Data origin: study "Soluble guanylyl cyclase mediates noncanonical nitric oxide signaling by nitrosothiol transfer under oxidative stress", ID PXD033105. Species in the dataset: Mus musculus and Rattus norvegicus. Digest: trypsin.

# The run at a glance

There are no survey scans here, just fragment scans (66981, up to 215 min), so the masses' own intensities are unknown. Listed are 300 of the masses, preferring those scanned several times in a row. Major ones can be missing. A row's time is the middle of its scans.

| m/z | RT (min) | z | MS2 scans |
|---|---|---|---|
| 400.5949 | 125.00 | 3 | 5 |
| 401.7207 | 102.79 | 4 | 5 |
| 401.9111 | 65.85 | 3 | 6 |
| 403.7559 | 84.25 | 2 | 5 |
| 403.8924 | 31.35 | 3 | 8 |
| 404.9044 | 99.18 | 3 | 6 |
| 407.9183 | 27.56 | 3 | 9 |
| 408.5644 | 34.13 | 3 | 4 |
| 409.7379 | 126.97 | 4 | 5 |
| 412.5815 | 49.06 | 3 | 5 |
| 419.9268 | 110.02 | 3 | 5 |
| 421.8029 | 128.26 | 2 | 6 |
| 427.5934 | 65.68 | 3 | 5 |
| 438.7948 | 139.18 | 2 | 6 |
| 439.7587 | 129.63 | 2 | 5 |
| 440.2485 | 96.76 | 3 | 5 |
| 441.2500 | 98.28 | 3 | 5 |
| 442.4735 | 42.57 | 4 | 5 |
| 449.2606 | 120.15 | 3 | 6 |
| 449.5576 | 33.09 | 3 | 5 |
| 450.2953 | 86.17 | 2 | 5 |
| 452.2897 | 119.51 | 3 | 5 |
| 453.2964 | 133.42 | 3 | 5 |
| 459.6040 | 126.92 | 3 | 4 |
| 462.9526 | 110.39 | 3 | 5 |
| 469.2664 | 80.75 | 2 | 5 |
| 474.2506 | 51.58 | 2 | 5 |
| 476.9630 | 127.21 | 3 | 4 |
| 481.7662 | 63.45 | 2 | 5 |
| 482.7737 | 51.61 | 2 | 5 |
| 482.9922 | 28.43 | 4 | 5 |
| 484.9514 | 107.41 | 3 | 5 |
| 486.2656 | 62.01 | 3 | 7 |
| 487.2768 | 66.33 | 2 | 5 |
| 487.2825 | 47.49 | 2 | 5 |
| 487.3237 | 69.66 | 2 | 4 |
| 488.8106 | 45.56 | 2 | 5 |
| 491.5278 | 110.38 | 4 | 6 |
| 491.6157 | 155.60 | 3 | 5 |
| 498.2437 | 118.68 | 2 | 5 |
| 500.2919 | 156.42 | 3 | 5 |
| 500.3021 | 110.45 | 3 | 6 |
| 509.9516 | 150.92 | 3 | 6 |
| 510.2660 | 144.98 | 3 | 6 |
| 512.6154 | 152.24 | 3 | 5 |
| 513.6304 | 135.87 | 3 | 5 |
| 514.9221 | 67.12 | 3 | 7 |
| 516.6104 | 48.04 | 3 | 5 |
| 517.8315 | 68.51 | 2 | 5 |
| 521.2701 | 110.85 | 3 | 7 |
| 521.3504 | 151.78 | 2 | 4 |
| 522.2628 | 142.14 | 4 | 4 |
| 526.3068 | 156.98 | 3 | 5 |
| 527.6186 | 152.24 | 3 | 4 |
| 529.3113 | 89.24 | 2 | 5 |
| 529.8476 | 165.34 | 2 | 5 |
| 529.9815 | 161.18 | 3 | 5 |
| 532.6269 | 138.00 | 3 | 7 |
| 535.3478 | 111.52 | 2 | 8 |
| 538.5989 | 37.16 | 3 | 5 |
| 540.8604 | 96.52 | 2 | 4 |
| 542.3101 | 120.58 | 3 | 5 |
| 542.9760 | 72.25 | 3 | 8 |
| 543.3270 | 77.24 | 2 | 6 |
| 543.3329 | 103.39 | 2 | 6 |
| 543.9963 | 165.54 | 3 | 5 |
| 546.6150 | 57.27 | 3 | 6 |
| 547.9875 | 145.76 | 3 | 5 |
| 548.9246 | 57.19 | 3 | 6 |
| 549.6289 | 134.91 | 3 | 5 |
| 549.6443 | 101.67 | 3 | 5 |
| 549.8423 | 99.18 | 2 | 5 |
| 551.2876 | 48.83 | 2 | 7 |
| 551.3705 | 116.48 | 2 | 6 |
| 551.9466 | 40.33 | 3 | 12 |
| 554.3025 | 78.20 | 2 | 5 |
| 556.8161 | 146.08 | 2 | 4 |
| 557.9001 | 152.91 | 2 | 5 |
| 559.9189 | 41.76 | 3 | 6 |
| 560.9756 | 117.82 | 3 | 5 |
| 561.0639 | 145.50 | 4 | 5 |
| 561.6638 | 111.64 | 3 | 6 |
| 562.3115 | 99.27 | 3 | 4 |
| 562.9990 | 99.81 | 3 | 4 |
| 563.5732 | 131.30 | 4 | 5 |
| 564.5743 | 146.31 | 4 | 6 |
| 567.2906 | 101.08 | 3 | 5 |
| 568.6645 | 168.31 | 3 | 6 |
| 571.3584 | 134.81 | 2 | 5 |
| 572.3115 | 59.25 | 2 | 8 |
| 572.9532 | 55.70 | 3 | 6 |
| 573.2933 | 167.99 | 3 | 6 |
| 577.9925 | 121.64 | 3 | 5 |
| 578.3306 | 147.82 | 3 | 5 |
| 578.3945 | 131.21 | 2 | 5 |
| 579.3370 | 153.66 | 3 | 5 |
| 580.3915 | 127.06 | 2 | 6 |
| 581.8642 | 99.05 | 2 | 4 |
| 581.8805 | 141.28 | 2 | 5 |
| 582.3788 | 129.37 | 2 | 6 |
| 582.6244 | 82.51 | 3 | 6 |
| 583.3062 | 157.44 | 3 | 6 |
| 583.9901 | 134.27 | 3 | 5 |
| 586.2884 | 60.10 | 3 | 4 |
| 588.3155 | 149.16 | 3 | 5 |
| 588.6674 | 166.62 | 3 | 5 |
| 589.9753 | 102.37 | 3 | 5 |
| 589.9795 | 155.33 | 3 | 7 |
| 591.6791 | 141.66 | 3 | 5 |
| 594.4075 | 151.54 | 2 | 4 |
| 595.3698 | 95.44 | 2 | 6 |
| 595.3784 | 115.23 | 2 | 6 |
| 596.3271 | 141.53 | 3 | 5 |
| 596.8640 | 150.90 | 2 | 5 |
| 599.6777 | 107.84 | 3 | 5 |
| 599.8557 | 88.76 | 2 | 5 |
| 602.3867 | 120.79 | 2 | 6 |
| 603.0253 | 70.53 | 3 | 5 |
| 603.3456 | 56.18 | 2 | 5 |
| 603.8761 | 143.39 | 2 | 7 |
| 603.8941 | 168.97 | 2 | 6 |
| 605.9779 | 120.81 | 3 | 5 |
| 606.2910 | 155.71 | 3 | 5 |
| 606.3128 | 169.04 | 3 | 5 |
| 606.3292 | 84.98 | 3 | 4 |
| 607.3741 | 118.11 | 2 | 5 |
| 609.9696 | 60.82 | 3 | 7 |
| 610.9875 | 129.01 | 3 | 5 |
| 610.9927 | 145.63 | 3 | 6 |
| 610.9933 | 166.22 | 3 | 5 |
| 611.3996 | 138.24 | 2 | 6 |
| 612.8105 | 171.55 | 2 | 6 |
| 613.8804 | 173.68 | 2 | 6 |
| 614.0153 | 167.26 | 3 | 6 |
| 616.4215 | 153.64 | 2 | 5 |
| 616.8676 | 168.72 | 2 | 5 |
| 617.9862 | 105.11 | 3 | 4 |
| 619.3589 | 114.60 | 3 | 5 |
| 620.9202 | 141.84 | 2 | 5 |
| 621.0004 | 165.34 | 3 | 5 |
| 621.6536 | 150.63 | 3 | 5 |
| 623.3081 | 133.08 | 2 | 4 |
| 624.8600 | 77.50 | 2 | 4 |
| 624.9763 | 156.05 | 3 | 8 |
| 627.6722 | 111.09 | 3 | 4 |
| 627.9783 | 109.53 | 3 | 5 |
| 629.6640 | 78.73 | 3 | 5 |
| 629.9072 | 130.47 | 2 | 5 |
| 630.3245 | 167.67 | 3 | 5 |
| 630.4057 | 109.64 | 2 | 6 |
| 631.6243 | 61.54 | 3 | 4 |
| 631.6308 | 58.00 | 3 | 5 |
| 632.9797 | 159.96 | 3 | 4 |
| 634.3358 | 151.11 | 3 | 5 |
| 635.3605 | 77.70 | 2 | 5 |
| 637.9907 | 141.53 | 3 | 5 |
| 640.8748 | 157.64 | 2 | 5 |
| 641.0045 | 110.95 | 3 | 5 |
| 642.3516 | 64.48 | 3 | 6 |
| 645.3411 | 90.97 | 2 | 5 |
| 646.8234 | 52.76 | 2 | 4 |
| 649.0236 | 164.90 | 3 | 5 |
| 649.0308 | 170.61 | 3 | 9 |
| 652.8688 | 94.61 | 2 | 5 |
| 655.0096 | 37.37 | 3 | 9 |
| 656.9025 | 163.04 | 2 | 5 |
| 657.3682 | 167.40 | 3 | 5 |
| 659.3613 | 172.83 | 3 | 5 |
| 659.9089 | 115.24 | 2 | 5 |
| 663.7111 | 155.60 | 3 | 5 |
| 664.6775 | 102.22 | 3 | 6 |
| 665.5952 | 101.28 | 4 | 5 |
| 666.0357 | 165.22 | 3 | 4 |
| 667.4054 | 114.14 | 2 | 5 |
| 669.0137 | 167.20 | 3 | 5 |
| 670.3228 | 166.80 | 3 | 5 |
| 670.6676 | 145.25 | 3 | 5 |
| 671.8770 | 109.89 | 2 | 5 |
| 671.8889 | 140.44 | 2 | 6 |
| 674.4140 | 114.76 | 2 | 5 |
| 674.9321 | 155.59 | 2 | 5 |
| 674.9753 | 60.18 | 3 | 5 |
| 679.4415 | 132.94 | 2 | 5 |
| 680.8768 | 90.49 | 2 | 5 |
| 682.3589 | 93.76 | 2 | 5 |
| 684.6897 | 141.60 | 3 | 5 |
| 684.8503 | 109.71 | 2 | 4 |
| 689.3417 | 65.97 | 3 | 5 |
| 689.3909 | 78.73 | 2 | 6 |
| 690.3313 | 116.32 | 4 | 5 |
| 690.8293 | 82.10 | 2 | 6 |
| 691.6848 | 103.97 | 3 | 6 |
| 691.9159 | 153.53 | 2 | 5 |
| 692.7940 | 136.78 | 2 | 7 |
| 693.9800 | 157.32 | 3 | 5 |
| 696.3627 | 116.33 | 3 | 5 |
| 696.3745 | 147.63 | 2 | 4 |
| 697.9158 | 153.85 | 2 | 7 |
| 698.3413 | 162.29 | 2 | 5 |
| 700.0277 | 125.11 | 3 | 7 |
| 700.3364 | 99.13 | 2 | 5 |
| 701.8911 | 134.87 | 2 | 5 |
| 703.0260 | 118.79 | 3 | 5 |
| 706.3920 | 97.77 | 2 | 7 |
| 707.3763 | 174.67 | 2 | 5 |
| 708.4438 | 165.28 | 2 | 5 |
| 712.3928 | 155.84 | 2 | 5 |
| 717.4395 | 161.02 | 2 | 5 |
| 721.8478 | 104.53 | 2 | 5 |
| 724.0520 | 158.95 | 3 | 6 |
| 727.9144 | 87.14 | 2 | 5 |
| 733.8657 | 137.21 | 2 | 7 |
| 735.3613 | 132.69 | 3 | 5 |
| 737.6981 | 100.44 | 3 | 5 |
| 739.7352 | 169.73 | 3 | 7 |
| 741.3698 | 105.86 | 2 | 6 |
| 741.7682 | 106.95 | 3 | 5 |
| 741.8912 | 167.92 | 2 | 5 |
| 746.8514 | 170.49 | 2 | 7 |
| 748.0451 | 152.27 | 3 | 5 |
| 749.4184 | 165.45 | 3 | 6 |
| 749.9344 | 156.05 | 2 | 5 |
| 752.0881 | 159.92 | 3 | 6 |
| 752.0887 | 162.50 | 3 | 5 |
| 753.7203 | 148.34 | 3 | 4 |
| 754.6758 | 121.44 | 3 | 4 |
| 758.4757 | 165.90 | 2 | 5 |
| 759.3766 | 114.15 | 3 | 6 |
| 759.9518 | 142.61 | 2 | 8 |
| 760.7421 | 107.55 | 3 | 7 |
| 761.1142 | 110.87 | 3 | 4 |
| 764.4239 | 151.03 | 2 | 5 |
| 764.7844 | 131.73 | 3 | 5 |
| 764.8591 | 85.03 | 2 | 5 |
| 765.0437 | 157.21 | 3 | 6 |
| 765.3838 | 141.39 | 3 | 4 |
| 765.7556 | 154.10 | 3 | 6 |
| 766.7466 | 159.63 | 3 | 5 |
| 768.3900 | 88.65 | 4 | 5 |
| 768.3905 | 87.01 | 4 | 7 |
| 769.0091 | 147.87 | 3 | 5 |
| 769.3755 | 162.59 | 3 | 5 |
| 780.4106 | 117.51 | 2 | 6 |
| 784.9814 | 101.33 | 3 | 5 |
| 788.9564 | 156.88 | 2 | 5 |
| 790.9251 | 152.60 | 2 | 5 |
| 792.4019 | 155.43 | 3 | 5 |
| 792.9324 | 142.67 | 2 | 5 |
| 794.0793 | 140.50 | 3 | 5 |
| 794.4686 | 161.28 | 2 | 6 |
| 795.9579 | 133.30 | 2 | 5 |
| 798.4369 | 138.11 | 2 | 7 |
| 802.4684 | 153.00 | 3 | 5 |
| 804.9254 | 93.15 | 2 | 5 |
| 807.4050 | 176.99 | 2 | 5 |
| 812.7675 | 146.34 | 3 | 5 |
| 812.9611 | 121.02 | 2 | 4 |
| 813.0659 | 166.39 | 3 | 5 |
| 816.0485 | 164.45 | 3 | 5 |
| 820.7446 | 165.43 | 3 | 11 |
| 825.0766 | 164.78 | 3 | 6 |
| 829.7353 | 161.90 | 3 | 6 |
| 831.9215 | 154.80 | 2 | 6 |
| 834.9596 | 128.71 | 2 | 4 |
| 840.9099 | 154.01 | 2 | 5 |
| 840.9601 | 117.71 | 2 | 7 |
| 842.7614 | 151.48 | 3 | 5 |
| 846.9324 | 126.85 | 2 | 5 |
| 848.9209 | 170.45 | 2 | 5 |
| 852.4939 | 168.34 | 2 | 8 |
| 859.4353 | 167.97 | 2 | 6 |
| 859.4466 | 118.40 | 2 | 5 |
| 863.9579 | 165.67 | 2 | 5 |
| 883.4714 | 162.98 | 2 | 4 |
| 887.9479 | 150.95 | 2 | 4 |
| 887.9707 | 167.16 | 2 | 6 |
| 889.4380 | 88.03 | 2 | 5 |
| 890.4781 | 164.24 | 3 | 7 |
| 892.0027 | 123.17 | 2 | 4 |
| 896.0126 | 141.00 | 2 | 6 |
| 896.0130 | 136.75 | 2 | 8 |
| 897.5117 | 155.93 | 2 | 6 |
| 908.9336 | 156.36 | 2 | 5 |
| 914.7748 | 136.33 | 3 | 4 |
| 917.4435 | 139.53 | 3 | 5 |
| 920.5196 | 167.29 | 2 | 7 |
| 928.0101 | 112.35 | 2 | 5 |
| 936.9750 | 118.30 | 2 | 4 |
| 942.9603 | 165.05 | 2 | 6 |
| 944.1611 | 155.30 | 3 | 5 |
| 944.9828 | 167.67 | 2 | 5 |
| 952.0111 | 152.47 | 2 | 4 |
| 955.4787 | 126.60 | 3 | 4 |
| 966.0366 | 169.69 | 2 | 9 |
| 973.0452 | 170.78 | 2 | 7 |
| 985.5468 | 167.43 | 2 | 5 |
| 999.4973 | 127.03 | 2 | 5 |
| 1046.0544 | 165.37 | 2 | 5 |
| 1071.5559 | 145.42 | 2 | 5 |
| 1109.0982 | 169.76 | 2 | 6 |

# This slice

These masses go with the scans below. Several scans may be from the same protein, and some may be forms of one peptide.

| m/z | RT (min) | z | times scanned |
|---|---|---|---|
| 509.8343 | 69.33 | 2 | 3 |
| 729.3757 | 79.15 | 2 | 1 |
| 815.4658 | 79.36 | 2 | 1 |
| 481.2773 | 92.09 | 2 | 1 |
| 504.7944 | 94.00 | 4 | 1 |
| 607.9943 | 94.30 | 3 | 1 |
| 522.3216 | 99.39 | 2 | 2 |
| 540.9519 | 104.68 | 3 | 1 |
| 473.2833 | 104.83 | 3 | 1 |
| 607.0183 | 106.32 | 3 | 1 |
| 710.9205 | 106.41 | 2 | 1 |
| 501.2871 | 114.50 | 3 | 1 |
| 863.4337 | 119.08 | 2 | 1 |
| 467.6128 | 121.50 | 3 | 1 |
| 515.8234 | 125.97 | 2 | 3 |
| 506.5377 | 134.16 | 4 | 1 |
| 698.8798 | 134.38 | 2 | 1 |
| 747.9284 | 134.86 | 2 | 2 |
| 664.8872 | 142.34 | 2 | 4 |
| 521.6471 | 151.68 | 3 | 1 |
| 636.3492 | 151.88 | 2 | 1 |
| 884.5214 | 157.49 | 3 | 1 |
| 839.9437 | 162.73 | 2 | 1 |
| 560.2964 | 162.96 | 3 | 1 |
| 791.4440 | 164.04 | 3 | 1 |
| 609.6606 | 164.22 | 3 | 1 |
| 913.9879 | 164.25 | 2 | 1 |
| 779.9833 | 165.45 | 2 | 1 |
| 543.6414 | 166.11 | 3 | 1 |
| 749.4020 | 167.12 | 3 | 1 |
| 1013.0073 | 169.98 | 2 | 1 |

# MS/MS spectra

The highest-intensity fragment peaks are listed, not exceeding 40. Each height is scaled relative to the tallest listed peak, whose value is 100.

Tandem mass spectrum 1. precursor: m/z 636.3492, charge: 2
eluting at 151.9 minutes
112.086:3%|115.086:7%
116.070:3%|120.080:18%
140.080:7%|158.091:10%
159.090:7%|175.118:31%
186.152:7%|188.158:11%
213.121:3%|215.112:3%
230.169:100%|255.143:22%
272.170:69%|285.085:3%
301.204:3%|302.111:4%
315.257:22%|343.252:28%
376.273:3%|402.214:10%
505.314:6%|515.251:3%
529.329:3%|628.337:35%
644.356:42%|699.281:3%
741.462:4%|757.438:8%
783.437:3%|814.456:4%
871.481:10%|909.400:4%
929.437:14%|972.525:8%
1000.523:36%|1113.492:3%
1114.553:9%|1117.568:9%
Putative peptide: (+229.16)-LWPGSETPR 0.45
Source protein: Coagulation factor XIII A chain (F13a1, Q3TDG1, Mus musculus), if the peptide is right
Matched peaks: 175.12 [y1], 272.17 [y2], 929.44 [y8], 343.25 [b1], 529.33 [b2], 1000.52 [b7], 158.09 [y1-NH3], 255.14 [y2-NH3], 315.26 [a1], 972.53 [a7], 112.09 [imm. R-NH3], 159.09 [imm. W], 230.17 [intact tag]

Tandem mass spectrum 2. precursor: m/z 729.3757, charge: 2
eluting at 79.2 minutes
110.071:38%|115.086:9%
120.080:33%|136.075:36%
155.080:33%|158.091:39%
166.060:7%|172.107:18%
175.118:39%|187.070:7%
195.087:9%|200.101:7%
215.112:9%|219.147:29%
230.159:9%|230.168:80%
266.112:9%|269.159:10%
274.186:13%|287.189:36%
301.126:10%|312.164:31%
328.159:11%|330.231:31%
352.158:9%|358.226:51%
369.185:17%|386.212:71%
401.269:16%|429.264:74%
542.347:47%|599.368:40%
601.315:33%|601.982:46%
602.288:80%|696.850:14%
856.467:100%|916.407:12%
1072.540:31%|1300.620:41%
Putative peptide: (+229.16)-GAALGAADSEGPGR 0.99
Source protein: Potassium/sodium hyperpolarization-activated cyclic nucleotide-gated channel 4 (Hcn4, Q9JKA7, Rattus norvegicus)
Matched peaks: 175.12 [y1], 386.21 [y4], 602.29 [y6], 916.41 [y10], 287.19 [b1], 358.23 [b2], 429.26 [b3], 542.35 [b4], 599.37 [b5], 856.47 [b8], 1072.54 [b10], 158.09 [y1-NH3], 215.11 [y2-NH3], 312.16 [y3-NH3], 369.19 [y4-NH3], 330.23 [a2], 401.27 [a3], 155.08 [internal-GP], 187.07 [internal-AD], 200.10 [internal-GAA], 230.17 [intact tag]

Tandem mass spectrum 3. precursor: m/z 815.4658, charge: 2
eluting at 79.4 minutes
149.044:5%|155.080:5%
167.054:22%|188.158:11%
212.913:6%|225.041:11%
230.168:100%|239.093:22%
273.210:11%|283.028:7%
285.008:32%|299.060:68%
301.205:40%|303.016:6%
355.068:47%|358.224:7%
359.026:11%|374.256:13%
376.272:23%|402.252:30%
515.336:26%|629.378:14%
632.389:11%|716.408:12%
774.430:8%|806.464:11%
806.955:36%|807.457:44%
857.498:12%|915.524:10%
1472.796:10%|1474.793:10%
Putative peptide: (+229.16)-ATLNSGPGAQQK(+229.16) 0.99
Source protein: CAP-Gly domain-containing linker protein 2 (Clip2, O55156, Rattus norvegicus)
Matched peaks: 376.27 [y1], 632.39 [y3], 857.50 [y6], 301.21 [b1], 402.25 [b2], 515.34 [b3], 629.38 [b4], 716.41 [b5], 273.21 [a1], 374.26 [a2], 806.46 [parent-H2O++], 806.96 [parent-NH3++], 230.17 [intact tag], 807.46 [parent-NH3++ 13C]

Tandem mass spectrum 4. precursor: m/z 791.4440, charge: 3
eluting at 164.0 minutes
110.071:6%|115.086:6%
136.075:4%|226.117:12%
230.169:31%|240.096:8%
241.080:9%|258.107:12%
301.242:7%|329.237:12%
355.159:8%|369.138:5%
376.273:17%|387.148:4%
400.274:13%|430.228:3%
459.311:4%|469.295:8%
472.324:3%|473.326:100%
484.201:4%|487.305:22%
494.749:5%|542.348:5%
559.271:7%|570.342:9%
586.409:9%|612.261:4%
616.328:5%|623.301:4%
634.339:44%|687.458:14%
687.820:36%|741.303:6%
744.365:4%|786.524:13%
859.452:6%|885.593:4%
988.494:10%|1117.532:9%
Putative peptide: (+229.16)-VASM(+15.99)PQEEQELVVTIPK(+229.16) 0.90
Source protein: Bromodomain-containing protein 2 (Brd2, Q6MGA9, Rattus norvegicus)
Matched peaks: 376.27 [y1], 473.33 [y2], 586.41 [y3], 687.46 [y4], 786.52 [y5], 885.59 [y6], 329.24 [b1], 400.27 [b2], 487.31 [b3], 634.34 [b4], 859.45 [b6], 988.49 [b7], 1117.53 [b8], 469.30 [b3-H2O], 570.34 [b4-CH4SO], 616.33 [b4-H2O], 301.24 [a1], 459.31 [a3], 226.12 [internal-PQ], 240.10 [internal-QE-H2O], 258.11 [internal-QE], 355.16 [internal-PQE], 369.14 [internal-QEE-H2O], 387.15 [internal-QEE], 484.20 [internal-PQEE], 612.26 [internal-PQEEQ], 741.30 [internal-PQEEQE], 230.17 [intact tag]

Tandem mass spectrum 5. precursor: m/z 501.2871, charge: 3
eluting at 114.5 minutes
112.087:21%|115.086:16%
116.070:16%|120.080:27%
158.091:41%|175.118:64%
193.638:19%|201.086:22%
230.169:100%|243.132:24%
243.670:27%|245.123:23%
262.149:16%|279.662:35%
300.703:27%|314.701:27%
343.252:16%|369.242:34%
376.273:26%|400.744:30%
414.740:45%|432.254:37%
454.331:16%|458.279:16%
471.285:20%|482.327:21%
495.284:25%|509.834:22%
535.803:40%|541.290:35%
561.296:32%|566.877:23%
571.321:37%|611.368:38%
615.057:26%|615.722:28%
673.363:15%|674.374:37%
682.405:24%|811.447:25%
Putative peptide: (+229.16)-RLEAELEAVSR 0.99
Source protein: CAP-Gly domain-containing linker protein 2 (Clip2, O55156, Rattus norvegicus)
Matched peaks: 175.12 [y1], 262.15 [y2], 432.25 [y4], 561.30 [y5], 674.37 [y6], 193.64 [b1++], 314.70 [b3++], 414.74 [b5++], 471.29 [b6++], 535.80 [b7++], 571.32 [b8++], 158.09 [y1-NH3], 245.12 [y2-NH3], 482.33 [b2-NH3], 611.37 [b3-NH3], 682.41 [b4-NH3], 811.45 [b5-NH3], 495.28 [parent-H2O+++], 201.09 [internal-EA], 243.13 [internal-LE], 112.09 [imm. R-NH3], 230.17 [intact tag]

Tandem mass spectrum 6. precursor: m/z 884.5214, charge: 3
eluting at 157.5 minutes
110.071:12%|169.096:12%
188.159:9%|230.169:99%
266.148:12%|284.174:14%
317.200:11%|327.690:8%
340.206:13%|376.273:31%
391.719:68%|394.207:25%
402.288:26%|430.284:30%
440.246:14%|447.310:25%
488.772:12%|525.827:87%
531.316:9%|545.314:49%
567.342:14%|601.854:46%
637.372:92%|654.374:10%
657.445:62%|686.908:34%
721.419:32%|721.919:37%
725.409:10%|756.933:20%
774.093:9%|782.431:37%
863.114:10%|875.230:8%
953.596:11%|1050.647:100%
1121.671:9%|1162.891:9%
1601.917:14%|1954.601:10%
Putative peptide: (+229.16)-SLHSAGPPLLAVSAAPPAQPLAK(+229.16) 0.99
Source protein: Bromodomain-containing protein 2 (Brd2, Q6MGA9, Rattus norvegicus)
Matched peaks: 376.27 [y1], 447.31 [y2], 657.45 [y4], 953.60 [y7], 1050.65 [y8], 525.83 [y8++], 317.20 [b1], 430.28 [b2], 567.34 [b3], 284.17 [b3++], 654.37 [b4], 327.69 [b4++], 725.41 [b5], 782.43 [b6], 391.72 [b6++], 440.25 [b7++], 488.77 [b8++], 545.31 [b9++], 601.85 [b10++], 637.37 [b11++], 686.91 [b12++], 1601.92 [b15], 721.42 [b13-H2O++], 756.93 [b14-H2O++], 402.29 [a2], 169.10 [internal-AP], 266.15 [internal-APP], 394.21 [internal-PPAQ], 110.07 [imm. H], 230.17 [intact tag], 721.92 [b13-H2O++ 13C]

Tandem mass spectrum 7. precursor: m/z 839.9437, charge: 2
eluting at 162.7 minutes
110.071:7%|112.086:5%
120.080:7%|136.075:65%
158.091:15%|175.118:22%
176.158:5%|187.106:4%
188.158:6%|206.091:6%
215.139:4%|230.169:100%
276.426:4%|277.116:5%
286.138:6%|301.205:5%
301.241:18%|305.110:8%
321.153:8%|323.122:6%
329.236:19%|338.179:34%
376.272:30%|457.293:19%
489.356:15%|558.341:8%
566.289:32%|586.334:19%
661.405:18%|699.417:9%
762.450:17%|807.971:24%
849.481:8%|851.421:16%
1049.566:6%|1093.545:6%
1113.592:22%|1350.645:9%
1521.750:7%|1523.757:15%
Putative peptide: (+229.16)-VQELEGLDVEYR 0.99
Source protein: CAP-Gly domain-containing linker protein 2 (Clip2, O55156, Rattus norvegicus)
Matched peaks: 175.12 [y1], 338.18 [y2], 566.29 [y4], 851.42 [y7], 1093.55 [y9], 1350.65 [y11], 329.24 [b1], 457.29 [b2], 586.33 [b3], 699.42 [b4], 1113.59 [b8], 158.09 [y1-NH3], 321.15 [y2-NH3], 301.24 [a1], 558.34 [a3], 286.14 [internal-GLD], 112.09 [imm. R-NH3], 136.08 [imm. Y], 230.17 [intact tag]

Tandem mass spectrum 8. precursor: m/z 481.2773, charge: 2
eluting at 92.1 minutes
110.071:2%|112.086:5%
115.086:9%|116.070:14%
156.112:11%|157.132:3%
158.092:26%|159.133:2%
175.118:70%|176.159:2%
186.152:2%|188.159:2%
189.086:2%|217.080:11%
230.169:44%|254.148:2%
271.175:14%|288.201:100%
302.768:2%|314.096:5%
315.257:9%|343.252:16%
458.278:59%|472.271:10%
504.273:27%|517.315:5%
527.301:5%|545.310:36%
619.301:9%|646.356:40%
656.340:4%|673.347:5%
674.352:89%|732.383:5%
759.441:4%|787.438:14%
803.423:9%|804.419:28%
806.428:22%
Putative peptide: no peptide assigned

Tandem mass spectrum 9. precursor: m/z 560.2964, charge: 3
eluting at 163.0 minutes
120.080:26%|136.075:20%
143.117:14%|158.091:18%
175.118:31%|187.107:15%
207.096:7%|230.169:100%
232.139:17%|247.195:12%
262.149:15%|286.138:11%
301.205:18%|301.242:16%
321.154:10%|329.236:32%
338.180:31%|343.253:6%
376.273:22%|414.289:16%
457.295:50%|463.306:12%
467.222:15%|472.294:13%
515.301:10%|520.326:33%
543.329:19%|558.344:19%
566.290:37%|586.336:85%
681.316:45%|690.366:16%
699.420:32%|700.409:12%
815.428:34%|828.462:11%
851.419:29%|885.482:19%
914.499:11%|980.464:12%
The same neutral mass as scan 7, at another charge and at about the same time. The peaks in common include that scan's b1, b2, b3, b4, y1, y2, y4 and y7.
Putative peptide: (+229.16)-VQELEGLDVEYR 0.99
Source protein: CAP-Gly domain-containing linker protein 2 (Clip2, O55156, Rattus norvegicus)
Matched peaks: 175.12 [y1], 338.18 [y2], 467.22 [y3], 566.29 [y4], 681.32 [y5], 851.42 [y7], 980.46 [y8], 329.24 [b1], 457.30 [b2], 586.34 [b3], 699.42 [b4], 828.46 [b5], 885.48 [b6], 158.09 [y1-NH3], 321.15 [y2-NH3], 301.24 [a1], 558.34 [a3], 286.14 [internal-GLD], 136.08 [imm. Y], 230.17 [intact tag]

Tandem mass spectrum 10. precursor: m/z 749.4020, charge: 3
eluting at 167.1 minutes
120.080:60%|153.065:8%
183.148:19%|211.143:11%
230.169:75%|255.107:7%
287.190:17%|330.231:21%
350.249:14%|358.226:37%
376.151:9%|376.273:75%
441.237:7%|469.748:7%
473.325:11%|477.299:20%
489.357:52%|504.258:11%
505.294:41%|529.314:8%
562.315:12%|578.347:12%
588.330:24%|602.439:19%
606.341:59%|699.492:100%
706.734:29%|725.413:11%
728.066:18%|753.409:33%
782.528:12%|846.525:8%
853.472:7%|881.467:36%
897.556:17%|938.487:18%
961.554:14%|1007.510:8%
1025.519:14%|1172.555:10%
Putative peptide: (+229.16)-GAFTFQGSM(+15.99)IDM(+15.99)PLLK(+229.16) 0.99
Source protein: Citramalyl-CoA lyase, mitochondrial (Clybl, Q5I0K3, Rattus norvegicus)
Matched peaks: 376.27 [y1], 489.36 [y2], 602.44 [y3], 699.49 [y4], 350.25 [y4++], 846.53 [y5], 961.55 [y6], 287.19 [b1], 358.23 [b2], 505.29 [b3], 606.34 [b4], 753.41 [b5], 881.47 [b6], 938.49 [b7], 1025.52 [b8], 1172.56 [b9], 782.53 [y5-CH4SO], 897.56 [y6-CH4SO], 588.33 [b4-H2O], 1007.51 [b8-H2O], 330.23 [a2], 477.30 [a3], 578.35 [a4], 725.41 [a5], 853.47 [a6], 728.07 [parent-CH4SO+++], 183.15 [internal-PL-CO], 211.14 [internal-PL], 376.15 [internal-M(+15.99)ID], 120.08 [imm. F], 230.17 [intact tag]

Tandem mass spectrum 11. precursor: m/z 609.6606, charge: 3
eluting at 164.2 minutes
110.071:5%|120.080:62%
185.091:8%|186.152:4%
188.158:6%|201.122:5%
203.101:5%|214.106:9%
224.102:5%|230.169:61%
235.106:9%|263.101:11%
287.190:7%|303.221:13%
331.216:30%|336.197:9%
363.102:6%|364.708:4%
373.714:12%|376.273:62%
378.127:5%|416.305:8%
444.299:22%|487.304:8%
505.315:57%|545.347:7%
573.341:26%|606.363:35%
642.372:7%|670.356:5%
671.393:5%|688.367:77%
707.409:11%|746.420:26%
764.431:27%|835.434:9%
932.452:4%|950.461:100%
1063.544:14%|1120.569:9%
Putative peptide: (+229.16)-TLEDFDLGTTEK(+229.16) 0.99
Source protein: Citramalyl-CoA lyase, mitochondrial (Clybl, Q5I0K3, Rattus norvegicus)
Matched peaks: 376.27 [y1], 505.32 [y2], 606.36 [y3], 707.41 [y4], 764.43 [y5], 331.22 [b1], 444.30 [b2], 573.34 [b3], 688.37 [b4], 835.43 [b5], 950.46 [b6], 1063.54 [b7], 1120.57 [b8], 487.30 [y2-H2O], 746.42 [y5-H2O], 373.71 [y5-H2O++], 670.36 [b4-H2O], 932.45 [b6-H2O], 303.22 [a1], 416.31 [a2], 545.35 [a3], 185.09 [internal-TT-H2O], 203.10 [internal-TT], 235.11 [internal-DF-CO], 263.10 [internal-DF], 378.13 [internal-DFD], 120.08 [imm. F], 230.17 [intact tag]

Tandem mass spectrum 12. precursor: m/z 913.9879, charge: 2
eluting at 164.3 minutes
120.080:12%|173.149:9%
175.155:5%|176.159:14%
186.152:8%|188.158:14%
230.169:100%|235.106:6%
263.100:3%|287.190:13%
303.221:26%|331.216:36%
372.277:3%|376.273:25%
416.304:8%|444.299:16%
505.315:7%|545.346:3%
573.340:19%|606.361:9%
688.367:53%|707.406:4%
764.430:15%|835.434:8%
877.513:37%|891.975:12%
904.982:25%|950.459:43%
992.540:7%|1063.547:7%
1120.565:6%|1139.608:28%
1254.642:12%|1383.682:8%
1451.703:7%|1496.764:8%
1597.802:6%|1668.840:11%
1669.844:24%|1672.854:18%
The same neutral mass as scan 11, at another charge and at about the same time. The peaks in common include that scan's b6, b7, b8, y1, y2, y3, y4 and y5.
Putative peptide: (+229.16)-TLEDFDLGTTEK(+229.16) 0.99
Source protein: Citramalyl-CoA lyase, mitochondrial (Clybl, Q5I0K3, Rattus norvegicus)
Matched peaks: 376.27 [y1], 505.32 [y2], 606.36 [y3], 707.41 [y4], 764.43 [y5], 877.51 [y6], 992.54 [y7], 1139.61 [y8], 1254.64 [y9], 1383.68 [y10], 1496.76 [y11], 331.22 [b1], 444.30 [b2], 573.34 [b3], 688.37 [b4], 835.43 [b5], 950.46 [b6], 1063.55 [b7], 1120.57 [b8], 1451.70 [b11], 303.22 [a1], 416.30 [a2], 545.35 [a3], 904.98 [parent-H2O++], 235.11 [internal-DF-CO], 263.10 [internal-DF], 120.08 [imm. F], 230.17 [intact tag]

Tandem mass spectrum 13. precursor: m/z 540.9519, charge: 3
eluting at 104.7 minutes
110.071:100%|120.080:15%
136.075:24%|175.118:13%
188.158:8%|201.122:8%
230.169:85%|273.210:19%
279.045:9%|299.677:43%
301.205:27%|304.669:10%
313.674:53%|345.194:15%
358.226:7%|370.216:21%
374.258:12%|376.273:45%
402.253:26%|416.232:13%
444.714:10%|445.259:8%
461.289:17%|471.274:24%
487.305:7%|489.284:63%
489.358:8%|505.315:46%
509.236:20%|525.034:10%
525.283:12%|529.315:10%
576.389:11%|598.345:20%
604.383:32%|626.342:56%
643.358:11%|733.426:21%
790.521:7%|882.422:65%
Putative peptide: (+229.16)-ATSHIC(+45.99)EVEK(+229.16) 0.99
Source protein: CAP-Gly domain-containing linker protein 2 (Clip2, O55156, Rattus norvegicus)
Matched peaks: 376.27 [y1], 505.32 [y2], 604.38 [y3], 733.43 [y4], 882.42 [y5], 301.21 [b1], 402.25 [b2], 489.28 [b3], 626.34 [b4], 313.67 [b4++], 370.22 [b5++], 444.71 [b6++], 509.24 [b7++], 487.31 [y2-H2O], 471.27 [b3-H2O], 304.67 [b4-H2O++], 273.21 [a1], 374.26 [a2], 461.29 [a3], 598.35 [a4], 279.05 [internal-C(+45.99)E], 110.07 [imm. H], 230.17 [intact tag]

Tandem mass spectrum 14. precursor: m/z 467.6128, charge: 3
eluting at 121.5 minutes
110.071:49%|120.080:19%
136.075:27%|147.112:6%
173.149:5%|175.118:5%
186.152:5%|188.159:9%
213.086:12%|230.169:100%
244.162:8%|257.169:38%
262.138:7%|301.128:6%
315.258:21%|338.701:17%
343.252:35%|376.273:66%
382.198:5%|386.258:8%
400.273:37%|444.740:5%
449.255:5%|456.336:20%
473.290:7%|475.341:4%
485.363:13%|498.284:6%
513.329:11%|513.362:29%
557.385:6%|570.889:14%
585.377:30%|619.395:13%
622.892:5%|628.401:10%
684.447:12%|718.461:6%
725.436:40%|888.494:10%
Putative peptide: (+229.16)-LGLPDYHK(+229.16) 0.99
Source protein: Bromodomain-containing protein 2 (Brd2, Q6MGA9, Rattus norvegicus)
Matched peaks: 376.27 [y1], 513.33 [y2], 257.17 [y2++], 338.70 [y3++], 444.74 [y5++], 343.25 [b1], 400.27 [b2], 725.44 [b5], 888.49 [b6], 315.26 [a1], 485.36 [a3], 213.09 [internal-PD], 301.13 [internal-YH], 110.07 [imm. H], 136.08 [imm. Y], 230.17 [intact tag]

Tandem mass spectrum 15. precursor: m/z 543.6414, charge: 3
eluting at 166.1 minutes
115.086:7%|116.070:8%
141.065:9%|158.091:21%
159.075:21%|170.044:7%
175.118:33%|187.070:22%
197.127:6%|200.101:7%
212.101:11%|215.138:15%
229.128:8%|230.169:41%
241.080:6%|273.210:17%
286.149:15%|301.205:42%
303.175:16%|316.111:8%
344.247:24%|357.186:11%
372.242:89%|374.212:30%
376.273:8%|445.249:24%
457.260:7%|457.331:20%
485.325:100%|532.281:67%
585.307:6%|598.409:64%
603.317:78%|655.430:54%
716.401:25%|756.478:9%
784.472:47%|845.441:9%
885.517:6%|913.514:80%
Putative peptide: (+229.16)-AALLGEELASAAGAR 0.99
Source protein: Calcium-binding and coiled-coil domain-containing protein 1 (Calcoco1, Q66HR5, Rattus norvegicus)
Matched peaks: 175.12 [y1], 303.18 [y3], 374.21 [y4], 445.25 [y5], 532.28 [y6], 603.32 [y7], 716.40 [y8], 845.44 [y9], 301.21 [b1], 372.24 [b2], 485.33 [b3], 598.41 [b4], 655.43 [b5], 784.47 [b6], 913.51 [b7], 158.09 [y1-NH3], 229.13 [y2-NH3], 286.15 [y3-NH3], 357.19 [y4-NH3], 585.31 [y7-H2O], 273.21 [a1], 344.25 [a2], 457.33 [a3], 756.48 [a6], 885.52 [a7], 141.07 [internal-AS-H2O], 159.08 [internal-AS], 187.07 [internal-GE], 200.10 [internal-AAG], 316.11 [internal-GEE], 230.17 [intact tag]

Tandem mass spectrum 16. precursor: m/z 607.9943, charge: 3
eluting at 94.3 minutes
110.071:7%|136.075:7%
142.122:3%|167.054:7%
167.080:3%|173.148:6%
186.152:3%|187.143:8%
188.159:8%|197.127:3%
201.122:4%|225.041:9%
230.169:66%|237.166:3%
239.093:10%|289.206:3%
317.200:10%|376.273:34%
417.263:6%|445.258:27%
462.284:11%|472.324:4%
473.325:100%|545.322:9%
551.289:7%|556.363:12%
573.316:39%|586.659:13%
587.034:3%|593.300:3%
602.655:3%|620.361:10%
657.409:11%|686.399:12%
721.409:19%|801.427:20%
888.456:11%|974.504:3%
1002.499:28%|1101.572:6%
Putative peptide: (+229.16)-SQQLDSNVTM(+15.99)PK(+229.16) 0.99
Source protein: Gem-associated protein 2 (Gemin2, Q9QZP1, Rattus norvegicus)
Matched peaks: 376.27 [y1], 473.33 [y2], 237.17 [y2++], 620.36 [y3], 721.41 [y4], 317.20 [b1], 445.26 [b2], 573.32 [b3], 686.40 [b4], 801.43 [b5], 888.46 [b6], 1002.50 [b7], 1101.57 [b8], 556.36 [y3-CH4SO], 657.41 [y4-CH4SO], 289.21 [a1], 417.26 [a2], 545.32 [a3], 974.50 [a7], 586.66 [parent-CH4SO+++], 201.12 [internal-VT], 230.17 [intact tag]

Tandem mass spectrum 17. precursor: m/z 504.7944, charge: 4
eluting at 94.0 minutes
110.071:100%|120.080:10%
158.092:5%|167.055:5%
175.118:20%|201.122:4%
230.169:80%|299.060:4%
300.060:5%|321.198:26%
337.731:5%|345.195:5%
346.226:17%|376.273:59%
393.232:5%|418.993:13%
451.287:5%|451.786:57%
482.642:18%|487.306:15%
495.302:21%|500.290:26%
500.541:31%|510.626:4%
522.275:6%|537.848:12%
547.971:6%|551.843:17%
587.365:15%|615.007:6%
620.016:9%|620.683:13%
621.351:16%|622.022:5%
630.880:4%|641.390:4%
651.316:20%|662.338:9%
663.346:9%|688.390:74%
Putative peptide: (+229.16)-SK(+229.16)LDSLASDHQK(+229.16) 0.99
Source protein: CAP-Gly domain-containing linker protein 2 (Clip2, O55156, Rattus norvegicus)
Matched peaks: 376.27 [y1], 641.39 [y3], 321.20 [y3++], 337.73 [b2++], 451.79 [b4++], 495.30 [b5++], 551.84 [b6++], 587.37 [b7++], 630.88 [b8++], 688.39 [b9++], 487.31 [y2-NH3], 663.35 [y10-NH3++], 500.29 [parent-H2O++++], 500.54 [parent-NH3++++], 201.12 [internal-SL], 110.07 [imm. H], 230.17 [intact tag]

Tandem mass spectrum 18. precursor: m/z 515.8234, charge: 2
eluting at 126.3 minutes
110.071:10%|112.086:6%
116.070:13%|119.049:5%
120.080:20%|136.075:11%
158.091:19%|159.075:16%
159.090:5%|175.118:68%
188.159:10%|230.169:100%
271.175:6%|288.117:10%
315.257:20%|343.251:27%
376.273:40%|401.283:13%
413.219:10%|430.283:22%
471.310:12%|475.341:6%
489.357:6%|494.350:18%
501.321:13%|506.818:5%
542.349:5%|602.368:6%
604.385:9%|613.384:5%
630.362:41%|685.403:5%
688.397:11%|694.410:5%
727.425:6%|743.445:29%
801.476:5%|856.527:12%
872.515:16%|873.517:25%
Putative peptide: (+229.16)-LSAEILR 0.80
Source protein: Calcium-binding and coiled-coil domain-containing protein 1 (Calcoco1, Q66HR5, Rattus norvegicus), if the peptide is right
Matched peaks: 175.12 [y1], 401.28 [y3], 688.40 [y6], 343.25 [b1], 430.28 [b2], 501.32 [b3], 630.36 [b4], 743.45 [b5], 856.53 [b6], 158.09 [y1-NH3], 271.18 [y2-NH3], 315.26 [a1], 602.37 [a4], 506.82 [parent-H2O++], 159.08 [internal-SA], 288.12 [internal-SAE], 112.09 [imm. R-NH3], 230.17 [intact tag]

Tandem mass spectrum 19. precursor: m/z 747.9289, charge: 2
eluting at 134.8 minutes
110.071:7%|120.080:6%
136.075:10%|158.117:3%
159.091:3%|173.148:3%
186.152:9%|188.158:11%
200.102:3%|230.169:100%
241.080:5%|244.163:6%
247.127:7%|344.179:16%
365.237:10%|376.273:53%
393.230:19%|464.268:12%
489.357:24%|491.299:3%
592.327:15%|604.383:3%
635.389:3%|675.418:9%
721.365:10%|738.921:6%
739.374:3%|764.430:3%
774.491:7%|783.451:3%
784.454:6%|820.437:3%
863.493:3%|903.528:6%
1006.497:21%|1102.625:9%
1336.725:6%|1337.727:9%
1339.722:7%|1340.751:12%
Putative peptide: (+229.16)-YAQEVADLK(+229.16) 0.99
Source protein: CAP-Gly domain-containing linker protein 2 (Clip2, O55156, Rattus norvegicus)
Matched peaks: 376.27 [y1], 489.36 [y2], 604.38 [y3], 675.42 [y4], 774.49 [y5], 903.53 [y6], 1102.63 [y8], 393.23 [b1], 464.27 [b2], 592.33 [b3], 721.37 [b4], 820.44 [b5], 1006.50 [b7], 365.24 [a1], 738.92 [parent-H2O++], 200.10 [internal-AQ], 136.08 [imm. Y], 230.17 [intact tag]

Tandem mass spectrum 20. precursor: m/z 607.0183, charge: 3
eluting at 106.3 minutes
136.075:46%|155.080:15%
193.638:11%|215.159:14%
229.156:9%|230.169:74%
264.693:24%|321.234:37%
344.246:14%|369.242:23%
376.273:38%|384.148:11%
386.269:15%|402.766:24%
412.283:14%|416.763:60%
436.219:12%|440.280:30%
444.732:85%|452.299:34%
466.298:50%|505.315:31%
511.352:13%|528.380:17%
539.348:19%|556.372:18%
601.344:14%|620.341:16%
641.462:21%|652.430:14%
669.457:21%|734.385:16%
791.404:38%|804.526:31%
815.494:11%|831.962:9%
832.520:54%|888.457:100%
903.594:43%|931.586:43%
Putative peptide: (+229.16)-RAVLYVPGNDEK(+229.16) 0.99
Source protein: Citramalyl-CoA lyase, mitochondrial (Clybl, Q5I0K3, Rattus norvegicus)
Matched peaks: 376.27 [y1], 505.32 [y2], 620.34 [y3], 734.39 [y4], 791.40 [y5], 888.46 [y6], 444.73 [y6++], 386.27 [b1], 193.64 [b1++], 229.16 [b2++], 556.37 [b3], 669.46 [b4], 832.52 [b5], 416.76 [b5++], 931.59 [b6], 466.30 [b6++], 436.22 [y6-NH3++], 440.28 [b2-NH3], 539.35 [b3-NH3], 652.43 [b4-NH3], 815.49 [b5-NH3], 528.38 [a3], 641.46 [a4], 804.53 [a5], 903.59 [a6], 601.34 [parent-NH3+++], 155.08 [internal-PG], 384.15 [internal-PGND], 136.08 [imm. Y], 230.17 [intact tag]

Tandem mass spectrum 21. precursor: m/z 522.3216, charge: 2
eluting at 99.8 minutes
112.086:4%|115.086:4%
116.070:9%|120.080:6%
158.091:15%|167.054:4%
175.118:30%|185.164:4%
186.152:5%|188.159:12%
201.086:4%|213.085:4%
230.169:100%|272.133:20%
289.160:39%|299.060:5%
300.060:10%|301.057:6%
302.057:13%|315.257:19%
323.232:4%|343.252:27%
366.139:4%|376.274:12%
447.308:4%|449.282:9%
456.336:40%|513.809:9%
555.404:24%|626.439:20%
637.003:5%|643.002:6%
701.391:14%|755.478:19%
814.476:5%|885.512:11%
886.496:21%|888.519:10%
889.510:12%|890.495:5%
Putative peptide: (+229.16)-LLVAENR 0.98
Source protein: CAP-Gly domain-containing linker protein 2 (Clip2, O55156, Rattus norvegicus) (or a close relative)
Matched peaks: 175.12 [y1], 289.16 [y2], 701.39 [y6], 343.25 [b1], 456.34 [b2], 555.40 [b3], 626.44 [b4], 755.48 [b5], 158.09 [y1-NH3], 272.13 [y2-NH3], 315.26 [a1], 513.81 [parent-NH3++], 201.09 [internal-AE], 112.09 [imm. R-NH3], 230.17 [intact tag]

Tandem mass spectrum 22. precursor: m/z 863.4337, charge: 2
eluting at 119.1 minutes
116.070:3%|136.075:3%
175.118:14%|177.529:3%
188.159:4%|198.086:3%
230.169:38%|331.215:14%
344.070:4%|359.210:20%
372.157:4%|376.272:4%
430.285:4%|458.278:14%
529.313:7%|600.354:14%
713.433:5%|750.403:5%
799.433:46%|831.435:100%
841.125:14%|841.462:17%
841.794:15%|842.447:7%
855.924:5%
Putative peptide: (+229.16)-EVAALTSQM(+15.99)DM(+15.99)LR 0.99
Source protein: CAP-Gly domain-containing linker protein 2 (Clip2, O55156, Rattus norvegicus)
Matched peaks: 175.12 [y1], 359.21 [b1], 458.28 [b2], 529.31 [b3], 600.35 [b4], 713.43 [b5], 331.22 [a1], 430.29 [a2], 831.44 [parent-CH4SO++], 230.17 [intact tag]

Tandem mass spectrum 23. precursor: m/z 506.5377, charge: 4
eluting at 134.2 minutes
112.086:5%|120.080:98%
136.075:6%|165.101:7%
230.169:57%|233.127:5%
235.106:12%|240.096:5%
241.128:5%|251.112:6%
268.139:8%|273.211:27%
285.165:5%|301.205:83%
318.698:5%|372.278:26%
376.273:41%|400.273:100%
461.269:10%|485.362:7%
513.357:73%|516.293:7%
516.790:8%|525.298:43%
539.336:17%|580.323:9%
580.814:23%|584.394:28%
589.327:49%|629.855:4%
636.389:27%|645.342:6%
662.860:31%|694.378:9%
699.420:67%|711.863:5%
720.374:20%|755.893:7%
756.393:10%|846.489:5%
Putative peptide: (+229.16)-AVLADFQQREPYK(+229.16) 0.99
Source protein: Cartilage associated protein (Crtap, A0A096MK61, Rattus norvegicus)
Matched peaks: 376.27 [y1], 539.34 [y2], 636.39 [y3], 318.70 [y3++], 461.27 [y5++], 525.30 [y6++], 589.33 [y7++], 662.86 [y8++], 720.37 [y9++], 755.89 [y10++], 301.21 [b1], 400.27 [b2], 513.36 [b3], 584.39 [b4], 699.42 [b5], 846.49 [b6], 629.86 [b9++], 694.38 [b10++], 516.29 [y6-H2O++], 516.79 [y6-NH3++], 580.32 [y7-H2O++], 580.81 [y7-NH3++], 711.86 [y9-NH3++], 273.21 [a1], 372.28 [a2], 485.36 [a3], 285.17 [internal-QR], 112.09 [imm. R-NH3], 120.08 [imm. F], 136.08 [imm. Y], 230.17 [intact tag], 756.39 [y10++ 13C]

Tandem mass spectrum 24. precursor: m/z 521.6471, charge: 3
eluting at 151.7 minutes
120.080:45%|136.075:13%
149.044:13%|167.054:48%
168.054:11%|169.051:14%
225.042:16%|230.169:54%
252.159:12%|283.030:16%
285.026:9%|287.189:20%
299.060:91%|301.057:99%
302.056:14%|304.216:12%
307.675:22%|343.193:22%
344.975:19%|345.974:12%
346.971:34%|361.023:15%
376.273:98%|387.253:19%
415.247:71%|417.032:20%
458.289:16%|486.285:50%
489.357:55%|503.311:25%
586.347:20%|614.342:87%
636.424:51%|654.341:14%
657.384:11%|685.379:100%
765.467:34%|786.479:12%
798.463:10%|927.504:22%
Putative peptide: (+229.16)-GQAQAIEFLK(+229.16) 0.99
Source protein: CAP-Gly domain-containing linker protein 2 (Clip2, O55156, Rattus norvegicus)
Matched peaks: 376.27 [y1], 489.36 [y2], 636.42 [y3], 765.47 [y4], 287.19 [b1], 415.25 [b2], 486.29 [b3], 614.34 [b4], 685.38 [b5], 798.46 [b6], 927.50 [b7], 387.25 [a2], 458.29 [a3], 586.35 [a4], 657.38 [a5], 120.08 [imm. F], 230.17 [intact tag]

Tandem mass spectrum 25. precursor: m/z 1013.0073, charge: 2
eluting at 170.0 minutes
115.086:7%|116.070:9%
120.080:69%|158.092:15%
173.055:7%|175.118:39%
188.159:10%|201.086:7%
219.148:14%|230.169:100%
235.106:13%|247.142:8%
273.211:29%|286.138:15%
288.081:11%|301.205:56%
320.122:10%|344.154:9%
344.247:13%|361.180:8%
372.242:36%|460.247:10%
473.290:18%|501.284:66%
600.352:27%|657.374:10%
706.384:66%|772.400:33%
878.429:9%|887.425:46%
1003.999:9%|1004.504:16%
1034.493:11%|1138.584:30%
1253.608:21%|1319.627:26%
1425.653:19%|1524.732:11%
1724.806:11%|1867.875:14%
Putative peptide: (+229.16)-AAEVGDDFLGDFVVGER 0.99
Source protein: CAP-Gly domain-containing linker protein 2 (Clip2, O55156, Rattus norvegicus)
Matched peaks: 175.12 [y1], 361.18 [y3], 460.25 [y4], 706.38 [y6], 878.43 [y8], 1138.58 [y10], 1253.61 [y11], 1425.65 [y13], 1524.73 [y14], 1724.81 [y16], 301.21 [b1], 372.24 [b2], 501.28 [b3], 600.35 [b4], 657.37 [b5], 772.40 [b6], 887.43 [b7], 1034.49 [b8], 1319.63 [b11], 158.09 [y1-NH3], 344.15 [y3-NH3], 273.21 [a1], 344.25 [a2], 473.29 [a3], 1004.00 [parent-H2O++], 173.06 [internal-GD], 201.09 [internal-AE], 219.15 [internal-FV-CO], 247.14 [internal-FV], 286.14 [internal-EVG], 288.08 [internal-GDD], 320.12 [internal-GDF], 120.08 [imm. F], 230.17 [intact tag], 1004.50 [parent-H2O++ 13C]

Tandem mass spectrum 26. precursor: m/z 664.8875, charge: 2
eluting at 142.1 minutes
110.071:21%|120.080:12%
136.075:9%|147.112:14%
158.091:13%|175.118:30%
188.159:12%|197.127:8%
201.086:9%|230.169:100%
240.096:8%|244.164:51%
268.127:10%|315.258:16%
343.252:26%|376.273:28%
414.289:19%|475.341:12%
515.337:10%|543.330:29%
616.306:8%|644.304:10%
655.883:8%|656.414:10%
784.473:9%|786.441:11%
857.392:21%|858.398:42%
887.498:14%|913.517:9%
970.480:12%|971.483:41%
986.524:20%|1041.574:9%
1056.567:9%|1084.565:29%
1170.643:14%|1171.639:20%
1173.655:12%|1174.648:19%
Putative peptide: (+229.16)-LAELQEQLR 0.99
Source protein: Bromodomain-containing protein 2 (Brd2, Q6MGA9, Rattus norvegicus)
Matched peaks: 175.12 [y1], 786.44 [y6], 986.52 [y8], 343.25 [b1], 414.29 [b2], 543.33 [b3], 656.41 [b4], 784.47 [b5], 913.52 [b6], 1041.57 [b7], 158.09 [y1-NH3], 315.26 [a1], 515.34 [a3], 655.88 [parent-H2O++], 230.17 [intact tag]

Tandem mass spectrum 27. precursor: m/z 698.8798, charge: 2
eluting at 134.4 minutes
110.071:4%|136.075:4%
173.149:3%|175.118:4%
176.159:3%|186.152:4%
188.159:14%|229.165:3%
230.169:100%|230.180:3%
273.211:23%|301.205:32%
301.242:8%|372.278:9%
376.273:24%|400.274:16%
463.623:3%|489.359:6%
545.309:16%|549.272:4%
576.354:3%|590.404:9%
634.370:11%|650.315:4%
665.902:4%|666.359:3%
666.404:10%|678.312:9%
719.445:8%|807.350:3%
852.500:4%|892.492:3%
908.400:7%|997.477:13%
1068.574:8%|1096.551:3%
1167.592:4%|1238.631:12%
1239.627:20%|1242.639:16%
Putative peptide: (+229.16)-AVC(+45.99)EETLK(+229.16) 0.99
Source protein: Citramalyl-CoA lyase, mitochondrial (Clybl, Q5I0K3, Rattus norvegicus)
Matched peaks: 376.27 [y1], 489.36 [y2], 590.40 [y3], 719.45 [y4], 997.48 [y6], 1096.55 [y7], 301.21 [b1], 400.27 [b2], 549.27 [b3], 678.31 [b4], 807.35 [b5], 908.40 [b6], 273.21 [a1], 372.28 [a2], 650.32 [a4], 230.17 [intact tag]

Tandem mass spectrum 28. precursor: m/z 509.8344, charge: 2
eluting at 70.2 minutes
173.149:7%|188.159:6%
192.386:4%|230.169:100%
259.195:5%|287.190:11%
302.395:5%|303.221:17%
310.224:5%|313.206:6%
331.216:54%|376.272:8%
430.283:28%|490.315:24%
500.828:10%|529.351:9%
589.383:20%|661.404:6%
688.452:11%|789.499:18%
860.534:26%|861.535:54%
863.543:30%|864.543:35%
Putative peptide: no confident match

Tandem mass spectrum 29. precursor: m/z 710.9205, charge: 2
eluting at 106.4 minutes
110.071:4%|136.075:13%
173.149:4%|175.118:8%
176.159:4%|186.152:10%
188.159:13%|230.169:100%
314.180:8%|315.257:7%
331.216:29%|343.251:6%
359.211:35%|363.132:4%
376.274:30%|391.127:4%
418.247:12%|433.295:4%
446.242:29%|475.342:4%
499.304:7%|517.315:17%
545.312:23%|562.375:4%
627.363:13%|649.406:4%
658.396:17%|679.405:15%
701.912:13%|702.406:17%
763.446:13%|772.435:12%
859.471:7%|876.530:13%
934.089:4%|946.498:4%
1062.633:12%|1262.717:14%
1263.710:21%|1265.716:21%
Putative peptide: (+229.16)-ESVLNSSVK(+229.16) 0.99
Source protein: CAP-Gly domain-containing linker protein 2 (Clip2, O55156, Rattus norvegicus)
Matched peaks: 376.27 [y1], 475.34 [y2], 562.38 [y3], 649.41 [y4], 763.45 [y5], 876.53 [y6], 1062.63 [y8], 359.21 [b1], 446.24 [b2], 545.31 [b3], 658.40 [b4], 772.44 [b5], 859.47 [b6], 946.50 [b7], 331.22 [a1], 418.25 [a2], 517.32 [a3], 701.91 [parent-H2O++], 702.41 [parent-NH3++], 230.17 [intact tag]

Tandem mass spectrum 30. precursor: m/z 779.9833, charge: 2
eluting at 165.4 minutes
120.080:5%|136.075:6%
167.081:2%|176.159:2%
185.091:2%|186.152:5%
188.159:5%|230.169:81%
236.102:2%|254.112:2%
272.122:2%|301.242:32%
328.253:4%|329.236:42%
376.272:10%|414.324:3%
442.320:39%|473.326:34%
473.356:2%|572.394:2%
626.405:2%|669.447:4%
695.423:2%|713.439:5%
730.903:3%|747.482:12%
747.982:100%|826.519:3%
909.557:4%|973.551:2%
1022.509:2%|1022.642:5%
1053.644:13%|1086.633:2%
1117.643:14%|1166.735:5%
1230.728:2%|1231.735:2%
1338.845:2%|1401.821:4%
Putative peptide: (+229.16)-VLPSSLM(+15.99)LPK(+229.16) 0.99
Source protein: Citramalyl-CoA lyase, mitochondrial (Clybl, Q5I0K3, Rattus norvegicus)
Matched peaks: 376.27 [y1], 473.33 [y2], 1117.64 [y8], 1230.73 [y9], 329.24 [b1], 442.32 [b2], 626.41 [b4], 713.44 [b5], 826.52 [b6], 973.55 [b7], 1086.63 [b8], 669.45 [y4-CH4SO], 1053.64 [y8-CH4SO], 1166.74 [y9-CH4SO], 695.42 [b5-H2O], 909.56 [b7-CH4SO], 1022.64 [b8-CH4SO], 301.24 [a1], 414.32 [a2], 747.98 [parent-CH4SO++], 167.08 [internal-PS-H2O], 185.09 [internal-PS], 254.11 [internal-PSS-H2O], 272.12 [internal-PSS], 230.17 [intact tag], 1231.74 [y9 13C]

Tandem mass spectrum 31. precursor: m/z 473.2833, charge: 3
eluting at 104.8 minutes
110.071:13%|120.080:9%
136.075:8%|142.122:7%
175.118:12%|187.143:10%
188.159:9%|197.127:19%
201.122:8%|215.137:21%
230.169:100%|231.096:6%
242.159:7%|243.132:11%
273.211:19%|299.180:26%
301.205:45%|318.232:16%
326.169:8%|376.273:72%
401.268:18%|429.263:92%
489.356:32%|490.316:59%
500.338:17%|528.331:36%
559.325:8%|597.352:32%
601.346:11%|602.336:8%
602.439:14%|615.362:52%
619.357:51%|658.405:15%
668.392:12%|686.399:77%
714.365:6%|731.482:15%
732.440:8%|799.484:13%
Putative peptide: (+229.16)-AQVSALENK(+229.16) 0.99
Source protein: CAP-Gly domain-containing linker protein 2 (Clip2, O55156, Rattus norvegicus)
Matched peaks: 376.27 [y1], 490.32 [y2], 619.36 [y3], 732.44 [y4], 559.33 [y8++], 301.21 [b1], 429.26 [b2], 528.33 [b3], 615.36 [b4], 686.40 [b5], 799.48 [b6], 601.35 [y3-H2O], 602.34 [y3-NH3], 597.35 [b4-H2O], 668.39 [b5-H2O], 273.21 [a1], 401.27 [a2], 500.34 [a3], 658.41 [a5], 215.14 [internal-LE-CO], 243.13 [internal-LE], 230.17 [intact tag]

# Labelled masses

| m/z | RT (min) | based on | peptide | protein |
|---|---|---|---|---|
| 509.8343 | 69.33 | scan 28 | not assigned | - |
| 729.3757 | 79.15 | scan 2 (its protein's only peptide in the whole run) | (+229.16)-GAALGAADSEGPGR | Hcn4 (rests on one peptide) |
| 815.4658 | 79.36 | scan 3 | (+229.16)-ATLNSGPGAQQK(+229.16) | Clip2 |
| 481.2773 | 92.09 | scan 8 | not assigned | - |
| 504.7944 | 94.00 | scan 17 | (+229.16)-SK(+229.16)LDSLASDHQK(+229.16) | Clip2 |
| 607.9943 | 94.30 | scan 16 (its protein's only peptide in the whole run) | (+229.16)-SQQLDSNVTM(+15.99)PK(+229.16) | Gemin2 (rests on one peptide) |
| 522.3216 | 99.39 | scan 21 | (+229.16)-LLVAENR | Clip2 (or a close relative) |
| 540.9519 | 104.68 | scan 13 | (+229.16)-ATSHIC(+45.99)EVEK(+229.16) | Clip2 |
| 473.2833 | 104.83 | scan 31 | (+229.16)-AQVSALENK(+229.16) | Clip2 |
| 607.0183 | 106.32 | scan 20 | (+229.16)-RAVLYVPGNDEK(+229.16) | Clybl |
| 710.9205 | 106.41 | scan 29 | (+229.16)-ESVLNSSVK(+229.16) | Clip2 |
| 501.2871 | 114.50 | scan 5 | (+229.16)-RLEAELEAVSR | Clip2 |
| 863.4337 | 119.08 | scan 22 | (+229.16)-EVAALTSQM(+15.99)DM(+15.99)LR | Clip2 |
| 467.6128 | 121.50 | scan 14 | (+229.16)-LGLPDYHK(+229.16) | Brd2 |
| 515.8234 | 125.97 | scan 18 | (+229.16)-LSAEILR (uncertain) | Calcoco1, if the peptide is right |
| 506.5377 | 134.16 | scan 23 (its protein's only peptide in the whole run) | (+229.16)-AVLADFQQREPYK(+229.16) | Crtap (rests on one peptide) |
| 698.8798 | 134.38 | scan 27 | (+229.16)-AVC(+45.99)EETLK(+229.16) | Clybl |
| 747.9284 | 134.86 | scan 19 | (+229.16)-YAQEVADLK(+229.16) | Clip2 |
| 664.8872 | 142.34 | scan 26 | (+229.16)-LAELQEQLR | Brd2 |
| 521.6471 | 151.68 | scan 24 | (+229.16)-GQAQAIEFLK(+229.16) | Clip2 |
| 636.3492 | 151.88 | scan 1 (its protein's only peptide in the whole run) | (+229.16)-LWPGSETPR (only a guess) | F13a1, if the peptide is right (rests on one peptide) |
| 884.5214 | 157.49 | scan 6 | (+229.16)-SLHSAGPPLLAVSAAPPAQPLAK(+229.16) | Brd2 |
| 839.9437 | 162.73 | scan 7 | (+229.16)-VQELEGLDVEYR | Clip2 |
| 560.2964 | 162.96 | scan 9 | (+229.16)-VQELEGLDVEYR | Clip2 |
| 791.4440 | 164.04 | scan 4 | (+229.16)-VASM(+15.99)PQEEQELVVTIPK(+229.16) | Brd2 |
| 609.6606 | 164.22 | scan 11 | (+229.16)-TLEDFDLGTTEK(+229.16) | Clybl |
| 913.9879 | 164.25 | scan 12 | (+229.16)-TLEDFDLGTTEK(+229.16) | Clybl |
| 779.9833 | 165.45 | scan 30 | (+229.16)-VLPSSLM(+15.99)LPK(+229.16) | Clybl |
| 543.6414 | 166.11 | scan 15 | (+229.16)-AALLGEELASAAGAR | Calcoco1 |
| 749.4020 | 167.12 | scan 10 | (+229.16)-GAFTFQGSM(+15.99)IDM(+15.99)PLLK(+229.16) | Clybl |
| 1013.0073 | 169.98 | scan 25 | (+229.16)-AAEVGDDFLGDFVVGER | Clip2 |

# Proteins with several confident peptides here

- Scans 3, 5, 7, 9, 13, 17, 19, 21, 22, 24, 25, 29 and 31: 12 peptides of CAP-Gly domain-containing linker protein 2 (Clip2, O55156, Rattus norvegicus). These scans cover residues 69-85, 190-198, 386-395, 589-597, 616-627, 634-645, 732-753, 787-793, 838-859 and 876-886 of its 1046 residues. 1 of the peptides could also come from a close relative.
- Scans 4, 6, 14 and 26: 4 peptides of Bromodomain-containing protein 2 (Brd2, Q6MGA9, Rattus norvegicus). These scans cover residues 107-114, 176-192, 252-274 and 518-526 of its 798 residues.
- Scans 10, 11, 12, 20, 27 and 30: 5 peptides of Citramalyl-CoA lyase, mitochondrial (Clybl, Q5I0K3, Rattus norvegicus). These scans cover residues 44-55, 91-102, 126-135, 179-186 and 308-323 of its 338 residues.